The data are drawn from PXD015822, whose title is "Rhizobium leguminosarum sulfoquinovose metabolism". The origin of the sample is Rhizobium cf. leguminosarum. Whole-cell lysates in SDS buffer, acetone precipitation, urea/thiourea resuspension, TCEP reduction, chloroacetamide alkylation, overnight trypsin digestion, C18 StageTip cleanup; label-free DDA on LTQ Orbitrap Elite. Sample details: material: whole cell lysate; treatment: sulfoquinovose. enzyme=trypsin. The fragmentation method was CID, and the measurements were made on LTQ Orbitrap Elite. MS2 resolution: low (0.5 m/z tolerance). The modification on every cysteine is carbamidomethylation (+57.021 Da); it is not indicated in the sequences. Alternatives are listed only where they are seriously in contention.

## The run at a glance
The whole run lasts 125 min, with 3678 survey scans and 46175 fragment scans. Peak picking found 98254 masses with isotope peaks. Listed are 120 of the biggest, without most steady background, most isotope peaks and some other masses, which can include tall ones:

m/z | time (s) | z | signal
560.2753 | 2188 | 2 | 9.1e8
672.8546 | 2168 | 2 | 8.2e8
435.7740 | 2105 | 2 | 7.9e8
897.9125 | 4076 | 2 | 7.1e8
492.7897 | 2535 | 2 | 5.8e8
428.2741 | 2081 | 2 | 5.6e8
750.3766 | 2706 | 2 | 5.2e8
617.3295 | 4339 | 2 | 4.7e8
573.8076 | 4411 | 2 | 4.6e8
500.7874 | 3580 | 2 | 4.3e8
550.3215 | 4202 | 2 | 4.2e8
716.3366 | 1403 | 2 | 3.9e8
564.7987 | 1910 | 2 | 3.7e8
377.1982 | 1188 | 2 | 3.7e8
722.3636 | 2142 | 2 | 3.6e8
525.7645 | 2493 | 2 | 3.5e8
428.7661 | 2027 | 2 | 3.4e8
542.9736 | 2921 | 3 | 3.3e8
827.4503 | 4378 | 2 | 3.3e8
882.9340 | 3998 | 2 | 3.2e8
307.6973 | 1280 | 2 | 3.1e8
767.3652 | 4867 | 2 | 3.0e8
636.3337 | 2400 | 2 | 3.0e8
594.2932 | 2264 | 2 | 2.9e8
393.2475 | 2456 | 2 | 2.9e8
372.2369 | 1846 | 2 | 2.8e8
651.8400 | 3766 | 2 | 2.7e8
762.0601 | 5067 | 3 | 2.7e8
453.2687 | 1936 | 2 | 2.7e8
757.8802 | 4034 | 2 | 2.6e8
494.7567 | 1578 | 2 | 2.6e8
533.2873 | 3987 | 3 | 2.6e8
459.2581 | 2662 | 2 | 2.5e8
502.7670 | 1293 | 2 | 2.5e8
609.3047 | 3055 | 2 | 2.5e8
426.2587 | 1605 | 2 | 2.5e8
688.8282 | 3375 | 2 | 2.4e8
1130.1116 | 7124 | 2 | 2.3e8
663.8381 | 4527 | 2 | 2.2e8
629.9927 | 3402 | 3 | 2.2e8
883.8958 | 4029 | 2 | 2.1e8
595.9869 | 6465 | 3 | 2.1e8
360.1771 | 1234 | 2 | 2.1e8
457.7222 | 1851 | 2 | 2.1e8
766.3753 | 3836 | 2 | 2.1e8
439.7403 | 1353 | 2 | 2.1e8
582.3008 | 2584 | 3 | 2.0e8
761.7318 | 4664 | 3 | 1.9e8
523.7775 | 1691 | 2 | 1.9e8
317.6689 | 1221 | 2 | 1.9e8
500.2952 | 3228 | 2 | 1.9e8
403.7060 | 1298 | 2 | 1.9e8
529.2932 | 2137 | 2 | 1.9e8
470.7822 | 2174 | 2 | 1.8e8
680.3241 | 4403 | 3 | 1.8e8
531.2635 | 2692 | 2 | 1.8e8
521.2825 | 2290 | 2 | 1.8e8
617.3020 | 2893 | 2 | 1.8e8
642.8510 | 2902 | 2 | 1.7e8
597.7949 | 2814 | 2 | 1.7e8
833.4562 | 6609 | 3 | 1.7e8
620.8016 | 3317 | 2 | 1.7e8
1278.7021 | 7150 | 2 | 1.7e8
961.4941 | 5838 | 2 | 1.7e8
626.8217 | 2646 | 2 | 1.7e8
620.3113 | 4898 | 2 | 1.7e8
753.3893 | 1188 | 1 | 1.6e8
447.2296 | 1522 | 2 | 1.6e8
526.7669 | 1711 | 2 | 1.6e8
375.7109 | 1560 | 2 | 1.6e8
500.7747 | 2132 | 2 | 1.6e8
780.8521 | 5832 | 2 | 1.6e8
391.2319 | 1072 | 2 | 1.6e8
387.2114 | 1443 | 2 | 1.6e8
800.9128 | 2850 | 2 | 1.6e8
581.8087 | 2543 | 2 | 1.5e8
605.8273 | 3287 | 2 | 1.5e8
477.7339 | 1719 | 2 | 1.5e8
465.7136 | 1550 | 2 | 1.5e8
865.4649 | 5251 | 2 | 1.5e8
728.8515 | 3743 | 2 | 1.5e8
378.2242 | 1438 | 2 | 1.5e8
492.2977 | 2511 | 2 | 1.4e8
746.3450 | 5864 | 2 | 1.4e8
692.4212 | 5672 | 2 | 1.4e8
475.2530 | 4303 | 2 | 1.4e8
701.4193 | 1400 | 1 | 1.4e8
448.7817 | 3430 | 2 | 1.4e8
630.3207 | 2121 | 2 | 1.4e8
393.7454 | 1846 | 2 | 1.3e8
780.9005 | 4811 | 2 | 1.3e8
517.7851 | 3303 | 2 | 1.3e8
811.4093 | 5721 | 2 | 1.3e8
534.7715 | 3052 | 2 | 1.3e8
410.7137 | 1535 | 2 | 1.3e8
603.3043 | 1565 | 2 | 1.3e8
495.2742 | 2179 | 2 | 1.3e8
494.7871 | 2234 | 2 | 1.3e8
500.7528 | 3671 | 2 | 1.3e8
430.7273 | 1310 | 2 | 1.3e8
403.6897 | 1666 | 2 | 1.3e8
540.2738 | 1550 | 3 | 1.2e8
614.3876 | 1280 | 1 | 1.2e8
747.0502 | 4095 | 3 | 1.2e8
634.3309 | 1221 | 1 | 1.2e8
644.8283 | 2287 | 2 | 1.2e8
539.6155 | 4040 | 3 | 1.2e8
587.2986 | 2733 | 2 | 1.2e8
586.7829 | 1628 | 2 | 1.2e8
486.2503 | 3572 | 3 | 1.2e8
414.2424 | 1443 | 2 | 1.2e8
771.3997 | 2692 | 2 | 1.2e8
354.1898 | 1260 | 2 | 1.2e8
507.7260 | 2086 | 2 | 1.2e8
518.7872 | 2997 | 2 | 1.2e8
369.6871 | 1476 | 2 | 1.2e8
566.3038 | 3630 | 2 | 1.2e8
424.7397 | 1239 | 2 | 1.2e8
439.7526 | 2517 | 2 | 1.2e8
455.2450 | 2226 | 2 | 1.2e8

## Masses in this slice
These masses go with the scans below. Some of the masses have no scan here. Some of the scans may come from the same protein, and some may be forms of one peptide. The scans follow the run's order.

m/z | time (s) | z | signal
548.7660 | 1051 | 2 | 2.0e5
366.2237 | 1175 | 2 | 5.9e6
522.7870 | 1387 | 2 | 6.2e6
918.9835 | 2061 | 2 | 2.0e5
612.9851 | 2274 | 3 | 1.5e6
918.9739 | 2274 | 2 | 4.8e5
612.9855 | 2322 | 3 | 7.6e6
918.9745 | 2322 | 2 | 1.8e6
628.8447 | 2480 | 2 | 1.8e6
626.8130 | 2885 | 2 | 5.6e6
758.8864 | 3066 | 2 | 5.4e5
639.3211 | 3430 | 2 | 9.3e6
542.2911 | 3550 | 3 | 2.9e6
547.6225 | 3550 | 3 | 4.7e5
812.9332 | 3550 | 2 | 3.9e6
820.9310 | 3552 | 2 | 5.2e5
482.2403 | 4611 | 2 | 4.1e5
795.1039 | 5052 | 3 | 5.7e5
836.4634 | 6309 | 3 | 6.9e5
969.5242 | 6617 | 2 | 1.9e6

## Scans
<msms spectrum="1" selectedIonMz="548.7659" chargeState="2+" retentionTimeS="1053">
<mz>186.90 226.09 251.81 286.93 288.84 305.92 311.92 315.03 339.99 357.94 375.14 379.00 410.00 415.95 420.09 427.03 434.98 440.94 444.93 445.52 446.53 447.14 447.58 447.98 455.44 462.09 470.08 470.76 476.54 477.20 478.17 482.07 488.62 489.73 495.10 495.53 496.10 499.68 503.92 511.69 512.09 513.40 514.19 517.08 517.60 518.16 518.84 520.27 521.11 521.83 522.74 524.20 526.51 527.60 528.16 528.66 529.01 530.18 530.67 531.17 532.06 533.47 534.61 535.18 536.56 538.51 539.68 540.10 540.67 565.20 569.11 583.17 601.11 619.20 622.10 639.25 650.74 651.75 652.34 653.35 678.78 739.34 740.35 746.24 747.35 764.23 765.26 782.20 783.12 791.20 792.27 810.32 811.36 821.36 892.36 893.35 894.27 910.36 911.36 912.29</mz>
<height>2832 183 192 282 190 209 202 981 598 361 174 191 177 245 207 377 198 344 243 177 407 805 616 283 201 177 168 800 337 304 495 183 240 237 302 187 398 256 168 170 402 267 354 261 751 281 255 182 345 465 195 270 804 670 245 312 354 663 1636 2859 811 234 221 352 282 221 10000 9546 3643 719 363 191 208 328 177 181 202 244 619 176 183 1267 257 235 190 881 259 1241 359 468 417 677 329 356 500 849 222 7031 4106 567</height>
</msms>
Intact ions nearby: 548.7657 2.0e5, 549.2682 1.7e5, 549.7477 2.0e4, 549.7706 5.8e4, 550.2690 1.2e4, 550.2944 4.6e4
ID: GQTASSSYKPA - very high, 99%
Assignments:
539.68,precursor-H2O²⁺
910.36,b(9)
911.36,y(9)
186.90,y(2)
739.34,y(7)
782.20,b(8)
315.03,y(3)
764.23,b(8)-H2O
893.35,b(9)-NH3 or y(9)-H2O
565.20,y(5)
810.32,y(8)
652.34,y(6)
339.99,b(4)-H2O
912.29,y(9)+i
892.36,b(9)-H2O
478.17,y(4)
427.03,b(5)-H2O
357.94,b(4)
783.12,b(8)+i
514.19,b(6)-H2O
811.36,y(8)+i
619.20,b(7)
286.93,b(3)
740.35,y(7)+i
601.11,b(7)-H2O
653.35,y(6)+i

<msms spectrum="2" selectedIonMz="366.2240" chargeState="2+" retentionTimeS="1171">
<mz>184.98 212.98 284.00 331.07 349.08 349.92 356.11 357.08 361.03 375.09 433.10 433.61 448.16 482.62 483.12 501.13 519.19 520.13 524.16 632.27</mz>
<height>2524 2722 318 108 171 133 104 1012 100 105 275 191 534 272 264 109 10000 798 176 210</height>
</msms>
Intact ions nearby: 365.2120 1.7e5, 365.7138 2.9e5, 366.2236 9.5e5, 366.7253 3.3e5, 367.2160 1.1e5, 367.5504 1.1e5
ID: VIASSVR - moderate, 70%; or VIAVSSR - very low, 10%
More than one sequence is compatible with the scan.
Assignments under the best match:
519.19,y(5)
212.98,b(2)
184.98,a(2)
357.08,precursor-H2O²⁺
520.13,y(5)+i
448.16,y(4)
284.00,b(3)
632.27,y(6)

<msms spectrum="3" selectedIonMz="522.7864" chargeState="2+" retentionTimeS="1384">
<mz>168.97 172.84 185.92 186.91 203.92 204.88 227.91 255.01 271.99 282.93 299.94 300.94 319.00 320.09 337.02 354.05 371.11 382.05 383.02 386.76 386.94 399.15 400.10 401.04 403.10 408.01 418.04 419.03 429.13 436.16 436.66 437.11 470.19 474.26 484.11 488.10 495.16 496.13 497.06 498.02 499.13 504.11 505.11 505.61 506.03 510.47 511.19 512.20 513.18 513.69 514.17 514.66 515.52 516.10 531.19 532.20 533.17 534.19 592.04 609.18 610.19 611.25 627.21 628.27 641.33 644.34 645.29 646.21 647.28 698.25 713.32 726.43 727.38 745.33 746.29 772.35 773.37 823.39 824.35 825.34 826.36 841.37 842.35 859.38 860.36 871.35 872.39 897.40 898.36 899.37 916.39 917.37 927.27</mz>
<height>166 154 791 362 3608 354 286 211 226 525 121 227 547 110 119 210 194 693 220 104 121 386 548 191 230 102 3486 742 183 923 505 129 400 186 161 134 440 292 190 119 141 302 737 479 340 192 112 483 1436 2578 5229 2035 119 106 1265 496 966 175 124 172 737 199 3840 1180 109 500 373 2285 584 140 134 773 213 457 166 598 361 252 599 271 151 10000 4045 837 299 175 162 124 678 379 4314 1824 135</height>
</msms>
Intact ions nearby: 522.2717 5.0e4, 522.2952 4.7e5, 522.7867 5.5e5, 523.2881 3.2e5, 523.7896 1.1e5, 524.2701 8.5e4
ID: KGNVLDVDGK - very high, 99%
Assignments:
841.37,b(8)
514.17,precursor-H2O²⁺
916.39,y(9)
842.35,b(8)+i
627.21,b(6)
203.92,y(2)
418.04,y(4)
646.21,y(6)
917.37,y(9)+i
533.17,y(5)
859.38,y(8)
726.43,b(7)
419.03,y(4)+i
610.19,b(6)-NH3
382.05,b(4)-NH3
824.35,b(8)-NH3
647.28,y(6)+i
400.10,y(4)-H2O
319.00,y(3)
512.20,b(5)
745.33,y(7)
495.16,b(5)-NH3
399.15,b(4)
860.36,y(8)+i
825.34,b(8)-NH3+i
823.39,b(8)-H2O
271.99,a(3)
383.02,b(4)-NH3+i
611.25,b(6)-NH3+i
401.04,y(4)-H2O+i
534.19,y(5)+i
746.29,y(7)+i

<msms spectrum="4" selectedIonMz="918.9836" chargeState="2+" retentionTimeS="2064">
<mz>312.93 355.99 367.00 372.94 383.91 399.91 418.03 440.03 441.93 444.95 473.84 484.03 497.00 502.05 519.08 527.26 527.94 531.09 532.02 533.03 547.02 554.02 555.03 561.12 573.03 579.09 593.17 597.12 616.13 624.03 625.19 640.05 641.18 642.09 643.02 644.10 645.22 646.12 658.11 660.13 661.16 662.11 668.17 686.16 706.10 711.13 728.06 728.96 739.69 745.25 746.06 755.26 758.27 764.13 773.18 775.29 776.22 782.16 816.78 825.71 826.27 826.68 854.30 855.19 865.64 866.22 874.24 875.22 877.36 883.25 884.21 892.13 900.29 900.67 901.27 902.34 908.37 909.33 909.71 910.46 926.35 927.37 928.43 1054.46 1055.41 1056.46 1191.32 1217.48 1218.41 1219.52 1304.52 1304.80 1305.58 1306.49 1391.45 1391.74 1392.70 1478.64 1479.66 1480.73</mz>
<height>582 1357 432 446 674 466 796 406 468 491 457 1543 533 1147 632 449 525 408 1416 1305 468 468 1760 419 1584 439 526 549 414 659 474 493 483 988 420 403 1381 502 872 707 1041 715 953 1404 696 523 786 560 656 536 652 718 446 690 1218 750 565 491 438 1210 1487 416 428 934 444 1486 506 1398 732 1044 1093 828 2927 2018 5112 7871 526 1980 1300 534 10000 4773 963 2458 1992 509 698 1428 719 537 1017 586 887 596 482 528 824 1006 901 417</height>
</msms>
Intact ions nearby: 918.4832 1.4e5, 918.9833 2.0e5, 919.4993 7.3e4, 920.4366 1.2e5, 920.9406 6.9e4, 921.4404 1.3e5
ID: GQTASSSYKPAILSNGVR with an M+1 precursor - very high, 99%
Assignments:
926.35,y(9)
927.37,y(9)+i
1054.46,y(10)
1055.41,y(10)+i
826.27,y(16)²⁺
1217.48,y(11)
532.02,b(6) or y(5)
645.22,y(6)
1304.52,y(12) or b(13)
1478.64,y(14)
1479.66,y(14)+i
775.29,y(15)²⁺
1218.41,y(11)+i
764.13,b(8)-H2O
739.69,y(14)²⁺
312.93,y(3)-H2O
908.37,y(9)-H2O
646.12,y(6)+i
782.16,b(8)
758.27,y(7)

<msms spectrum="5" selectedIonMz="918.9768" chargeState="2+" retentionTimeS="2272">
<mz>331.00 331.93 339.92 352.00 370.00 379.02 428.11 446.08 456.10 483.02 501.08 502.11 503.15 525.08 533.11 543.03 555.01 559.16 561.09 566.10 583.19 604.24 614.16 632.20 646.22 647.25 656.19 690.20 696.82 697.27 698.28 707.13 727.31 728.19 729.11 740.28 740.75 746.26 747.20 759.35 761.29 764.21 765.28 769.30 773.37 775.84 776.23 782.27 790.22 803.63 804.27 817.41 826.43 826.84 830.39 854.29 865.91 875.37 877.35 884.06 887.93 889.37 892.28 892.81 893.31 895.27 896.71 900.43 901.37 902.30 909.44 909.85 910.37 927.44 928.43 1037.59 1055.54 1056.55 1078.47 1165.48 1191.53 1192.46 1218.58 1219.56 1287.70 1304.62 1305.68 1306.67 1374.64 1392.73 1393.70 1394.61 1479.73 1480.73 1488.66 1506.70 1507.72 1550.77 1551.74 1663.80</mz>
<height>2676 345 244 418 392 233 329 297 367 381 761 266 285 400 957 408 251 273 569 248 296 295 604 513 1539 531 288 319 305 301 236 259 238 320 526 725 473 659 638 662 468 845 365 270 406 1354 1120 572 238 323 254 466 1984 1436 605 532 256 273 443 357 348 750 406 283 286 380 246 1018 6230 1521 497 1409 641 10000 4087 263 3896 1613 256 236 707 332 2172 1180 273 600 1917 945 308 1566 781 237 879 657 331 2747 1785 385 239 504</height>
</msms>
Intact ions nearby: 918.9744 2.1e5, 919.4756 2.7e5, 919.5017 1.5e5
Compared with scan 1, this peptide measures about 740.42 Da heavier. Shared peaks include that scan's b(8). Shifted by that mass: that scan's y(2) to 927.44 (y(9) here), y(3) to 1055.54 (y(10) here), y(4) to 1218.58 (y(11) here), y(5) to 1305.68 (y(12) here), y(6) to 1392.73 (y(13) here).
ID: GQTASSSYKPAILSN(+0.98)GVR - very high, 99%
Assignments:
927.44,y(9)
928.43,y(9)+i
1055.54,y(10)
1506.70,b(15)
331.00,y(3)
1218.58,y(11)
826.43,y(16)²⁺
1305.68,y(12)
1507.72,b(15)+i
1056.55,y(10)+i
1392.73,y(13)
646.22,y(6)
909.85,precursor-H2O²⁺
775.84,y(15)²⁺
1219.56,y(11)+i
533.11,y(5)
1306.67,y(12)+i
1479.73,y(14)
764.21,b(8)-H2O
1393.70,y(13)+i
740.28,y(14)²⁺
1191.53,b(12)
759.35,y(7)
1480.73,y(14)+i
830.39,y(8)
1304.62,b(13)
782.27,b(8)
647.25,y(6)+i
909.44,y(9)-H2O
892.28,b(9)-H2O
1550.77,y(15)
1192.46,b(12)+i
1488.66,b(15)-H2O
446.08,y(4)
1037.59,y(10)-H2O
1078.47,b(11)
1551.74,y(15)+i

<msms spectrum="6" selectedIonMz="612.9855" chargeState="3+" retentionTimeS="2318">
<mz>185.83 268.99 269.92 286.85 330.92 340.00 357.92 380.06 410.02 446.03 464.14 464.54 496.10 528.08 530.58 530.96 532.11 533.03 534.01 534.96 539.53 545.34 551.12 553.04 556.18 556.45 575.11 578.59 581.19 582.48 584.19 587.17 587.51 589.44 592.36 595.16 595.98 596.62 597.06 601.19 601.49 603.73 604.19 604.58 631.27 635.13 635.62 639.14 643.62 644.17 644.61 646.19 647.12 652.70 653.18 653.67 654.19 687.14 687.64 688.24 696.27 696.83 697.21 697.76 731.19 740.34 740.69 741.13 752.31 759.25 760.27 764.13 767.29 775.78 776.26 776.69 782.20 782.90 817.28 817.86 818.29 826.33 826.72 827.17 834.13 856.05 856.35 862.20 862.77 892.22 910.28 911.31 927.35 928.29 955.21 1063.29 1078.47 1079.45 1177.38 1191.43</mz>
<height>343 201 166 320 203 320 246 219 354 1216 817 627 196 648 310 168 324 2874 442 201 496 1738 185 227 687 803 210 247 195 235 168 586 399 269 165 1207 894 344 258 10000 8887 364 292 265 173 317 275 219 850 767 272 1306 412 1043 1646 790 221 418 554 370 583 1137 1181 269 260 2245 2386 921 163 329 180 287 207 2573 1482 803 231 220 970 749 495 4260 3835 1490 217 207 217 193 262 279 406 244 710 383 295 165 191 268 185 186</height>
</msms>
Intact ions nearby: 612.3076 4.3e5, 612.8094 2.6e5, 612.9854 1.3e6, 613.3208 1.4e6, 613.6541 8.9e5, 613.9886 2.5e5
The same neutral mass as scan 5, at another charge. Recurring here: scan 5's y(4), y(5), y(6), y(7), y(9), y(14)²⁺, y(15)²⁺ and y(16)²⁺.
ID: GQTASSSYKPAILSN(+0.98)GVR - very high, 98%
Assignments:
826.33,y(16)²⁺
533.03,y(5)
775.78,y(15)²⁺
740.69,y(14)²⁺
646.19,y(6)
446.03,y(4)
697.21,y(13)²⁺
652.70,b(13)²⁺
817.28,y(16)-H2O²⁺
643.62,b(13)-H2O²⁺
464.14,y(9)²⁺
927.35,y(9)
534.01,y(5)+i
647.12,y(6)+i
910.28,b(9)
928.29,y(9)+i
185.83,b(2)
759.25,y(7)
532.11,b(6)
286.85,b(3)
340.00,b(4)-H2O
764.13,b(8)-H2O
357.92,b(4)
911.31,b(9)+i
330.92,y(3)
268.99,b(3)-H2O
1191.43,b(12)
760.27,y(7)+i

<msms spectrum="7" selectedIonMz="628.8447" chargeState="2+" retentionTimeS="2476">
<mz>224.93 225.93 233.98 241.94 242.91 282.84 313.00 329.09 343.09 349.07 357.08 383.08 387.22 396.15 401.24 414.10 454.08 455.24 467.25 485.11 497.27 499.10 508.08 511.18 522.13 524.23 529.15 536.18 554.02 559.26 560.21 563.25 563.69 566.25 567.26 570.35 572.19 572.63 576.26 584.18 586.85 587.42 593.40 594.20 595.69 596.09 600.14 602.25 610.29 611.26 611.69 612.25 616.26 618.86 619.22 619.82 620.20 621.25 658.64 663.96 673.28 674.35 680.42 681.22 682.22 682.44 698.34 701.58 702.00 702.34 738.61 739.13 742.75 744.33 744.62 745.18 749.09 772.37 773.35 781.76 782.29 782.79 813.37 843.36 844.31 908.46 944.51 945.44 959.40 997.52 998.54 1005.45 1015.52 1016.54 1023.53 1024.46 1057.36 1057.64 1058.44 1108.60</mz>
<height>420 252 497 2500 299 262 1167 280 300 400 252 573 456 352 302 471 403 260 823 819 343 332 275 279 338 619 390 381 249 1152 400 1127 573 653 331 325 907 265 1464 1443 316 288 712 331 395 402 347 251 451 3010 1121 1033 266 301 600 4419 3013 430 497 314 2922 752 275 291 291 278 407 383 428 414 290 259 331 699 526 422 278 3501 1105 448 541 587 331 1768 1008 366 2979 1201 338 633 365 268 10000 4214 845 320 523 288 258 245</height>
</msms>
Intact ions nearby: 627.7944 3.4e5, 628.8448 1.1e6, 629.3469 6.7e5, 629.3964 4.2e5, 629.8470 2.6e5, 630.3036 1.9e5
ID: IQATAVNPLDSK - very high, 99%
Assignments:
1015.52,y(10)
619.82,precursor-H2O²⁺
1016.54,y(10)+i
772.37,y(7)
944.51,y(9)
673.28,y(6)
241.94,b(2)
843.36,y(8)
584.18,b(6)
945.44,y(9)+i
313.00,b(3)
559.26,y(5)
563.25,y(11)-H2O²⁺
773.35,y(7)+i
844.31,y(8)+i
572.19,y(11)²⁺
1023.53,b(10)
467.25,b(5)-H2O
485.11,b(5)
674.35,y(6)+i
566.25,b(6)-H2O
997.52,y(10)-H2O
233.98,y(2)
414.10,b(4)
698.34,b(7)
349.07,y(3)
560.21,y(5)+i
908.46,b(9)
396.15,b(4)-H2O
1024.46,b(10)+i
1005.45,b(10)-H2O

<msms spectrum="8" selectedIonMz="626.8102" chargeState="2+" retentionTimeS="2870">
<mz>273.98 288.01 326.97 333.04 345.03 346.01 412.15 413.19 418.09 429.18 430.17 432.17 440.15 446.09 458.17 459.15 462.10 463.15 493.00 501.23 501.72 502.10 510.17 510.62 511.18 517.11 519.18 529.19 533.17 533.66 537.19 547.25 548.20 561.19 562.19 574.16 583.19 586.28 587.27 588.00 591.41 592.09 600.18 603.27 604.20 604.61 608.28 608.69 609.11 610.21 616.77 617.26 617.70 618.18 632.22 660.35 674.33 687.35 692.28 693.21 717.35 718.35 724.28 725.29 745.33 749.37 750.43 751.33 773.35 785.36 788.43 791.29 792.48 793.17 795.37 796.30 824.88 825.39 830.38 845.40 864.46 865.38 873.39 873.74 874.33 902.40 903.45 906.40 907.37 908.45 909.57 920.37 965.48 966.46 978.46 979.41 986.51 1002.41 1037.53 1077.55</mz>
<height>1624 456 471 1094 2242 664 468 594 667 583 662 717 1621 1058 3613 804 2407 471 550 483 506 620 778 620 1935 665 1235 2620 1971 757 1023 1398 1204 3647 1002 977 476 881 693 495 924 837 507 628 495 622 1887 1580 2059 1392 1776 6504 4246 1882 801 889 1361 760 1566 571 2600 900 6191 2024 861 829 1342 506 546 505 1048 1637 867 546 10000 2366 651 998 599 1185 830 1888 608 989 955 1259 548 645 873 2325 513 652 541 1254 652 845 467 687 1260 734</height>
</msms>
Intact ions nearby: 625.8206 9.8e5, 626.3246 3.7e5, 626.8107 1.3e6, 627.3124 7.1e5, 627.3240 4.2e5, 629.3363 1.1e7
ID: TGDALAYVETGR - very high, 99%
Assignments:
795.37,y(7)
724.28,y(6)
617.70,precursor-H2O²⁺
561.19,y(5)
458.17,b(5)
529.19,b(6)
462.10,y(4)
796.30,y(7)+i
908.45,y(8)
345.03,b(4)
725.29,y(6)+i
511.18,b(6)-H2O
791.29,b(8)
273.98,b(3)
440.15,b(5)-H2O
692.28,b(7)
674.33,b(7)-H2O
902.40,b(9)-H2O
333.04,y(3)
562.19,y(5)+i
792.48,b(8)+i
979.41,y(9)
459.15,b(5)+i
430.17,a(5)
920.37,b(9)
693.21,b(7)+i
903.45,b(9)-H2O+i
773.35,b(8)-H2O
909.57,y(8)+i
501.23,a(6)
326.97,b(4)-H2O
463.15,y(4)+i

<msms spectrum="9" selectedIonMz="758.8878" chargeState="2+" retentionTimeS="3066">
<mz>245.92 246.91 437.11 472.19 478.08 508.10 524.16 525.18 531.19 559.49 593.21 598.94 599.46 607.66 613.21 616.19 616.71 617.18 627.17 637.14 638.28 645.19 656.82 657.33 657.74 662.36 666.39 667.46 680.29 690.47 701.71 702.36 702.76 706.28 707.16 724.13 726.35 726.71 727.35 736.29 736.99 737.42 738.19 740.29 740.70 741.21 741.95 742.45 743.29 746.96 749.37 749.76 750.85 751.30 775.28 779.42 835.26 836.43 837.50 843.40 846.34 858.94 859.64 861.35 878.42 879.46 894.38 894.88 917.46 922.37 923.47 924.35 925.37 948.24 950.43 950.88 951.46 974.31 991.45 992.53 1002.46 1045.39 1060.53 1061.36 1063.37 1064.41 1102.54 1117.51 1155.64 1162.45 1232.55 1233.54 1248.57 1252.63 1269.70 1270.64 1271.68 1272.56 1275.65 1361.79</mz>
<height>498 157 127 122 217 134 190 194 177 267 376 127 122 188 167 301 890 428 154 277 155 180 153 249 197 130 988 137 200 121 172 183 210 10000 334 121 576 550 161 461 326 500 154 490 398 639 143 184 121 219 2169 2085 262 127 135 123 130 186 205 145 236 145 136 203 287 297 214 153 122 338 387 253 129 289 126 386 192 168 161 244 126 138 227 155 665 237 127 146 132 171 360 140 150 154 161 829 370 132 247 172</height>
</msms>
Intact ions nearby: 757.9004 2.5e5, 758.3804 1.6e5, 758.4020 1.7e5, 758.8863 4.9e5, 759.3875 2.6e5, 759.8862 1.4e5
ID: none found

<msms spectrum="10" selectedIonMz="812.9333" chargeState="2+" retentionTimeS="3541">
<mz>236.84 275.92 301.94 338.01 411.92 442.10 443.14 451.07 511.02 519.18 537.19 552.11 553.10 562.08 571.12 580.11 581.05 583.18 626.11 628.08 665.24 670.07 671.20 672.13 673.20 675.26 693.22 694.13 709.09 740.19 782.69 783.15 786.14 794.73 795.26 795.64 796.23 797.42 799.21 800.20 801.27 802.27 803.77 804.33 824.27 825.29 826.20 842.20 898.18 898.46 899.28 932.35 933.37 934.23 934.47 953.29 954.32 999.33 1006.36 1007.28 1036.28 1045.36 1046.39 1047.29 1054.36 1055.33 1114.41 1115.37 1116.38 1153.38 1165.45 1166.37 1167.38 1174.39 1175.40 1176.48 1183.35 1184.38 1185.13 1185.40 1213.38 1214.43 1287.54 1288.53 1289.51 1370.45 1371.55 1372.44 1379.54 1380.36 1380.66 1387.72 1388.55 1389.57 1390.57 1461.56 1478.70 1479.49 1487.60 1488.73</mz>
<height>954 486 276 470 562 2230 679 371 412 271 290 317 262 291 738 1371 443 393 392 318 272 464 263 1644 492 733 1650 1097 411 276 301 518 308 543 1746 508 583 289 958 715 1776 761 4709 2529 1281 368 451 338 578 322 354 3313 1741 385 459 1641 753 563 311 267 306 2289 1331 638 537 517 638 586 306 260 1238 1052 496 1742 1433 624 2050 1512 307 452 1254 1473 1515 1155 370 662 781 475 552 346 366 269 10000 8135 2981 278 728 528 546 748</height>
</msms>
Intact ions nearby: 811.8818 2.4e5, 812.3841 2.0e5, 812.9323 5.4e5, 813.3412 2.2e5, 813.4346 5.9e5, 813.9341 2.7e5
ID: HVTLEIMETEPVVK - very high, 99%
Assignments:
1388.55,y(12)
1389.57,y(12)+i
803.77,precursor-H2O²⁺
932.35,y(8)
1045.36,y(9)
442.10,y(4)
1183.35,b(10)
801.27,y(7)
1174.39,y(10)
933.37,y(8)+i
693.22,b(6)
672.13,y(6)
953.29,b(8)
1287.54,y(11)
1184.38,b(10)+i
1175.40,y(10)+i
580.11,b(5)
1046.39,y(9)+i
824.27,b(7)
1165.45,b(10)-H2O
1288.53,y(11)+i
1166.37,b(10)-H2O+i
236.84,b(2)
1371.55,y(12)-NH3
802.27,y(7)+i
954.32,b(8)+i
571.12,y(5)
675.26,b(6)-H2O
1478.70,b(13)
443.14,y(4)+i
1379.54,b(12)
1487.60,y(13)
1054.36,b(9)
673.20,y(6)+i
1372.44,y(12)-NH3+i
338.01,b(3)
581.05,b(5)+i
451.07,b(4)
825.29,b(7)+i
1380.36,b(12)+i
552.11,a(5)
1036.28,b(9)-H2O
562.08,b(5)-H2O
665.24,a(6)

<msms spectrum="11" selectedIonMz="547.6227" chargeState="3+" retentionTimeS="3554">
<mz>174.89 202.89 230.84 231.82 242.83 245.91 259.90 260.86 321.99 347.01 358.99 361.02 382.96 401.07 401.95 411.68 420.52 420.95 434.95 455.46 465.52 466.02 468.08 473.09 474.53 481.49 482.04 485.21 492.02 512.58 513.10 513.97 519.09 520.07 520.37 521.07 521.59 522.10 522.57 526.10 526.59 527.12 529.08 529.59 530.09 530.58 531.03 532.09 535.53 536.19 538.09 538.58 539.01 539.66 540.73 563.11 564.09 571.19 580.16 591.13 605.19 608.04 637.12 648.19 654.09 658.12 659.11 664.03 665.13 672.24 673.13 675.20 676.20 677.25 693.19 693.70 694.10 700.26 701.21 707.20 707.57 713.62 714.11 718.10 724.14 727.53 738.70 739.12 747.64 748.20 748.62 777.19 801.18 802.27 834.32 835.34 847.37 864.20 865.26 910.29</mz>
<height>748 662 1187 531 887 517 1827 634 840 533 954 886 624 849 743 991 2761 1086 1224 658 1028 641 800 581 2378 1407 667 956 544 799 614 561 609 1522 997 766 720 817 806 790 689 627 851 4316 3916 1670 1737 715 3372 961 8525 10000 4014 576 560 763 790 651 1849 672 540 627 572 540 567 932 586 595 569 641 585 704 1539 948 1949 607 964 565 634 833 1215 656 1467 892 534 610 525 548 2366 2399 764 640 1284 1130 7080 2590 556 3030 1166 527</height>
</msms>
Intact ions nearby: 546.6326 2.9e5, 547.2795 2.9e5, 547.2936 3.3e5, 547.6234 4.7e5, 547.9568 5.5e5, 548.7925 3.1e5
Against scan 10, the neutral mass is about 15.99 Da heavier. The peaks in common include that scan's b(5), b(6), y(5), y(6) and y(7).
ID: HVTLEIM(+15.99)ETEPVVK - high, 95%
Assignments:
535.53,b(9)²⁺
420.52,b(7)²⁺
748.20,b(13)²⁺
474.53,y(8)²⁺
693.19,b(6)
580.16,b(5)
801.18,y(7)
411.68,b(7)-H2O²⁺
485.21,b(8)²⁺
401.07,y(7)²⁺
571.19,y(5)
672.24,y(6)
245.91,y(2)

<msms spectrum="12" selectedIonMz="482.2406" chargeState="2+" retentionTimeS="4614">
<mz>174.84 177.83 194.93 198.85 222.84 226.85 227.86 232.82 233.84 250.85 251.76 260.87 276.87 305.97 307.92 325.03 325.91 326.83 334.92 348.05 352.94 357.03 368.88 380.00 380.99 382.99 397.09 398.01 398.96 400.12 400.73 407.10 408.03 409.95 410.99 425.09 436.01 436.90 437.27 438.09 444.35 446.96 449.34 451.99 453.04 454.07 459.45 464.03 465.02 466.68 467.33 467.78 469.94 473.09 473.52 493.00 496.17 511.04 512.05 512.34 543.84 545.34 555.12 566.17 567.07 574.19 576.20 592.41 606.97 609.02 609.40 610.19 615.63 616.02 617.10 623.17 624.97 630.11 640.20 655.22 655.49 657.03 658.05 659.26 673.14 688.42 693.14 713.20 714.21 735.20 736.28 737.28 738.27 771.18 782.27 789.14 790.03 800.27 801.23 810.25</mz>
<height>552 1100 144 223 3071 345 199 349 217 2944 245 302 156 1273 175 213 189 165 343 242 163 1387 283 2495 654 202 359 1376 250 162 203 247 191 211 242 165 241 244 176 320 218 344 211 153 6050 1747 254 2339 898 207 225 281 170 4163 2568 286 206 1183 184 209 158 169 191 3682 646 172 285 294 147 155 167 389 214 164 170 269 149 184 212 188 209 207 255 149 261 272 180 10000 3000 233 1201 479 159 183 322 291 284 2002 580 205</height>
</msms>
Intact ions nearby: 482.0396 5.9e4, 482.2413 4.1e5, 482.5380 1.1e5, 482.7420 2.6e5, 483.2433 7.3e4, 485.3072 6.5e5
ID: YSFLFMR - very high, 99%
Assignments:
713.20,y(5)
453.04,y(3)
473.09,precursor-H2O²⁺
566.17,y(4)
222.84,a(2)
714.21,y(5)+i
250.85,b(2)
380.00,b(3)-H2O
800.27,y(6)
454.07,y(3)+i
357.03,y(5)²⁺
398.01,b(3)
305.97,y(2)
511.04,b(4)
567.07,y(4)+i
801.23,y(6)+i
782.27,y(6)-H2O
789.14,b(6)
493.00,b(4)-H2O
398.96,b(3)+i
436.01,y(3)-NH3
640.20,b(5)-H2O
512.05,b(4)+i

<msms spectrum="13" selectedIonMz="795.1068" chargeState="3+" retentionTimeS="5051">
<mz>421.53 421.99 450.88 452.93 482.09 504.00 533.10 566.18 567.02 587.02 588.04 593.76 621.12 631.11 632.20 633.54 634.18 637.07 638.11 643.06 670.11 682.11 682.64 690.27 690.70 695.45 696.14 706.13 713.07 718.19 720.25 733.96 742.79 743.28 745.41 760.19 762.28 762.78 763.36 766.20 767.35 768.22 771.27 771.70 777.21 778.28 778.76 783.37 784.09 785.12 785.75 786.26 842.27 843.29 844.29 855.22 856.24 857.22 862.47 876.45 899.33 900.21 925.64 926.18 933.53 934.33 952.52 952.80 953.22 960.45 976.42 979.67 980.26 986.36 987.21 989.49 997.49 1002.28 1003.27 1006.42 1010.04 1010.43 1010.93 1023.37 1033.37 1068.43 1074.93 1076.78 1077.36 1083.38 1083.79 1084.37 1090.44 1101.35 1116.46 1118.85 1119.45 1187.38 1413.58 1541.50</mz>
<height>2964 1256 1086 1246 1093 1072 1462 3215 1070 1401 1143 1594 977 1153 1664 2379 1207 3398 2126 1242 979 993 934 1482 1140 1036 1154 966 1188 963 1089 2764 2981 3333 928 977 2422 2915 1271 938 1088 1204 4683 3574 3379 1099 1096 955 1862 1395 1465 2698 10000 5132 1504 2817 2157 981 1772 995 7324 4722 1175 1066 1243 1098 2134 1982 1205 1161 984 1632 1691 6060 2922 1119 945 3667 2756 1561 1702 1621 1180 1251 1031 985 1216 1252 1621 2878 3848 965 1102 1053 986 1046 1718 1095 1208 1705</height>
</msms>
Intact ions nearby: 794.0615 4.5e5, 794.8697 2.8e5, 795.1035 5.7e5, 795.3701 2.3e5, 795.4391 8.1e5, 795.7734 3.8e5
ID: SFGVLKPGGQLISISGPPDPAFAK - very high, 99%
Assignments:
842.27,y(8)
899.33,y(9)
986.36,y(10)
900.21,y(9)+i
1083.79,b(22)²⁺
771.70,b(16)²⁺
743.28,b(15)²⁺
987.21,y(10)+i
786.26,b(8)
1010.04,b(21)²⁺
632.20,b(6)
593.76,y(12)²⁺
533.10,y(5)
876.45,y(18)²⁺

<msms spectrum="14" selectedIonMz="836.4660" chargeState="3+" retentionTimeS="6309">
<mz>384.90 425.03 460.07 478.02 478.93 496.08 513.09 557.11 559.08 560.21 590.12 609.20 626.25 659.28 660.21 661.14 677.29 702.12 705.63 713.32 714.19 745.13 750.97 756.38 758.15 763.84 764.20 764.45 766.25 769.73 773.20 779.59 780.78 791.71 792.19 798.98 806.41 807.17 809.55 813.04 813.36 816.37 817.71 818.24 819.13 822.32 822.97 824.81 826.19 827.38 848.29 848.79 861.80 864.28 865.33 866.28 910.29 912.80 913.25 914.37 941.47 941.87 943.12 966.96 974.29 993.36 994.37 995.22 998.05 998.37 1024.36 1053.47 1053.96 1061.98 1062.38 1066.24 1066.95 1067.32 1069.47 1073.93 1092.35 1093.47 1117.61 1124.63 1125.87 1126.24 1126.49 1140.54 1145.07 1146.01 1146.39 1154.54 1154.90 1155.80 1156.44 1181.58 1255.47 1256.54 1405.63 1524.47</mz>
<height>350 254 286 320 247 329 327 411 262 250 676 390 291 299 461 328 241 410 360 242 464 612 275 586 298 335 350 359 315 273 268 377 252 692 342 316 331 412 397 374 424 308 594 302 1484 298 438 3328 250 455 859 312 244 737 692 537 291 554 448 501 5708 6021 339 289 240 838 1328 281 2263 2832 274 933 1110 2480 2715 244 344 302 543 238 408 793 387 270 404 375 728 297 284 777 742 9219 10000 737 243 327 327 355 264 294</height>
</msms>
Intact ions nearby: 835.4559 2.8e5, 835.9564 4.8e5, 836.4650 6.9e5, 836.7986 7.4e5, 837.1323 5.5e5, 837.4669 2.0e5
ID: AQGQQLGEIASLIESGVIRPVVDK - very high, 99%
Assignments:
1154.90,y(22)²⁺
941.87,y(18)²⁺
998.37,y(19)²⁺
1062.38,y(20)²⁺
1053.96,y(20)-NH3²⁺
848.29,y(16)²⁺
626.25,b(6)

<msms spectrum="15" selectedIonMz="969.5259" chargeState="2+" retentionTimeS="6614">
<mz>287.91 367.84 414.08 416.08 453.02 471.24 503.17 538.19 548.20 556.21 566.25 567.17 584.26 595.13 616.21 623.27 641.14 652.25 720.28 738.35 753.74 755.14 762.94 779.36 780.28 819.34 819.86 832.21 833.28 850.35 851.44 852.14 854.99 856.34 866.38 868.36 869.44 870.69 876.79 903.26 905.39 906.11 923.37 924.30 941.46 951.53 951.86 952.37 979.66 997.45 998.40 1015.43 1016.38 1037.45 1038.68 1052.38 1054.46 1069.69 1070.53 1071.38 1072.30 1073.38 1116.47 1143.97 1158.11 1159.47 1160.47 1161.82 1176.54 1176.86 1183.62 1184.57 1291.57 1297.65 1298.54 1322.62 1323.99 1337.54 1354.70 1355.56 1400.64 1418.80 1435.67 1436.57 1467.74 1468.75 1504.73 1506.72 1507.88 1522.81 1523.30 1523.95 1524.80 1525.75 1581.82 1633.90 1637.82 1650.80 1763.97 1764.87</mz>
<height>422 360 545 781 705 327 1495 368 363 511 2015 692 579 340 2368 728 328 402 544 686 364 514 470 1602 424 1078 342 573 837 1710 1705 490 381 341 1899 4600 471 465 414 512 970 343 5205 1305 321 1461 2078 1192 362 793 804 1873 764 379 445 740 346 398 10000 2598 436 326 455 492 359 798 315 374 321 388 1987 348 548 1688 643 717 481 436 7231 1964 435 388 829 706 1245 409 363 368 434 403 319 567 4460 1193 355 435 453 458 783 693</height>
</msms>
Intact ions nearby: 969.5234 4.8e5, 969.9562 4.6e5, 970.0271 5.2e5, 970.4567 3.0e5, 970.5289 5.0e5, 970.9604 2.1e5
ID: AGTALGLGNIFGSYLSGALR - very high, 99%
Assignments:
1070.53,y(10)
1354.70,y(13)
923.37,y(9)
868.36,b(10)
1524.80,y(15)
1071.38,y(10)+i
616.21,y(6)
566.25,b(7)-H2O
1183.62,y(11)
1355.56,y(13)+i
866.38,y(8)
1015.43,b(11)
850.35,b(10)-H2O
1297.65,y(12)
779.36,y(7)
503.17,y(5)
924.30,y(9)+i
1467.74,y(14)
1525.75,y(15)+i
819.34,y(16)²⁺
905.39,y(9)-H2O or y(18)²⁺
1435.67,b(15)
998.40,b(11)-NH3
1159.47,b(13)
997.45,b(11)-H2O
1763.97,b(19)
416.08,y(4)
1016.38,b(11)+i
1052.38,y(10)-H2O
623.27,b(8)-H2O
1322.62,b(14)
1436.57,b(15)+i
1764.87,b(19)+i
567.17,b(7)-H2O+i
738.35,b(9)-NH3
1298.54,y(12)+i
584.26,b(7)
414.08,b(5)
556.21,a(7)
869.44,b(10)+i
762.94,y(15)²⁺
1650.80,b(18)
1637.82,y(16)
1337.54,y(13)-NH3
780.28,y(7)+i
1468.75,y(14)+i
1522.81,b(16)
854.99,y(17)²⁺
1506.72,y(15)-H2O
1504.73,b(16)-H2O
1184.57,y(11)+i
1054.46,b(12)-H2O
471.24,b(6)
1160.47,b(13)+i

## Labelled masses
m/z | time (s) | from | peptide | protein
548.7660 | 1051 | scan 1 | GQTASSSYKPA | efp
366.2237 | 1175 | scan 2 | VIASSVR (uncertain) | efp, if the peptide is right
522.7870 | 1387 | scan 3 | KGNVLDVDGK | efp
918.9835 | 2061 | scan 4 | GQTASSSYKPAILSNGVR with an M+1 precursor | efp
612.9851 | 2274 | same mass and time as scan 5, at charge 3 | GQTASSSYKPAILSN(+0.98)GVR | efp
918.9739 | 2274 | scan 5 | GQTASSSYKPAILSN(+0.98)GVR | efp
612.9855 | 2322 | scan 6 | GQTASSSYKPAILSN(+0.98)GVR | efp
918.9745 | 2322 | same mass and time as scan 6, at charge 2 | GQTASSSYKPAILSN(+0.98)GVR | efp
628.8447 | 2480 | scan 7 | IQATAVNPLDSK | NADP-dependent oxidoreductase (A0A7Y2W729)
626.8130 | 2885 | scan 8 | TGDALAYVETGR | NADP-dependent oxidoreductase (A0A7Y2W729)
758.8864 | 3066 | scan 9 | no label | -
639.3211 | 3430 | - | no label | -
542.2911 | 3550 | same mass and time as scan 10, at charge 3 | HVTLEIMETEPVVK | efp
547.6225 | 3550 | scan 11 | HVTLEIM(+15.99)ETEPVVK | efp
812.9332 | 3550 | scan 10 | HVTLEIMETEPVVK | efp
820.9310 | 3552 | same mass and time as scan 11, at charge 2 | HVTLEIM(+15.99)ETEPVVK | efp
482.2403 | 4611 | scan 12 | YSFLFMR | NADP-dependent oxidoreductase (A0A7Y2W729)
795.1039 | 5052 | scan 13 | SFGVLKPGGQLISISGPPDPAFAK | NADP-dependent oxidoreductase (A0A7Y2W729)
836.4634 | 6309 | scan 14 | AQGQQLGEIASLIESGVIRPVVDK | NADP-dependent oxidoreductase (A0A7Y2W729)
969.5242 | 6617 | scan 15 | AGTALGLGNIFGSYLSGALR | F0F1 ATP synthase subunit C (A0ACD5F6T2)

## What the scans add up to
- Scans 1, 3, 4, 5, 6, 10 and 11: 4 peptides of Elongation factor P (efp, A0A179BF50, Rhizobium leguminosarum). These scans cover residues 11-20 and 130-161 of its 189 residues. Scan 2 may belong here too.
- Scans 7, 8, 12, 13 and 14: 5 peptides of NADP-dependent oxidoreductase (HLI17_18720, A0A7Y2W729, Rhizobium laguerreae). These scans cover residues 34-45, 222-245, 275-305 and 312-323 of its 334 residues.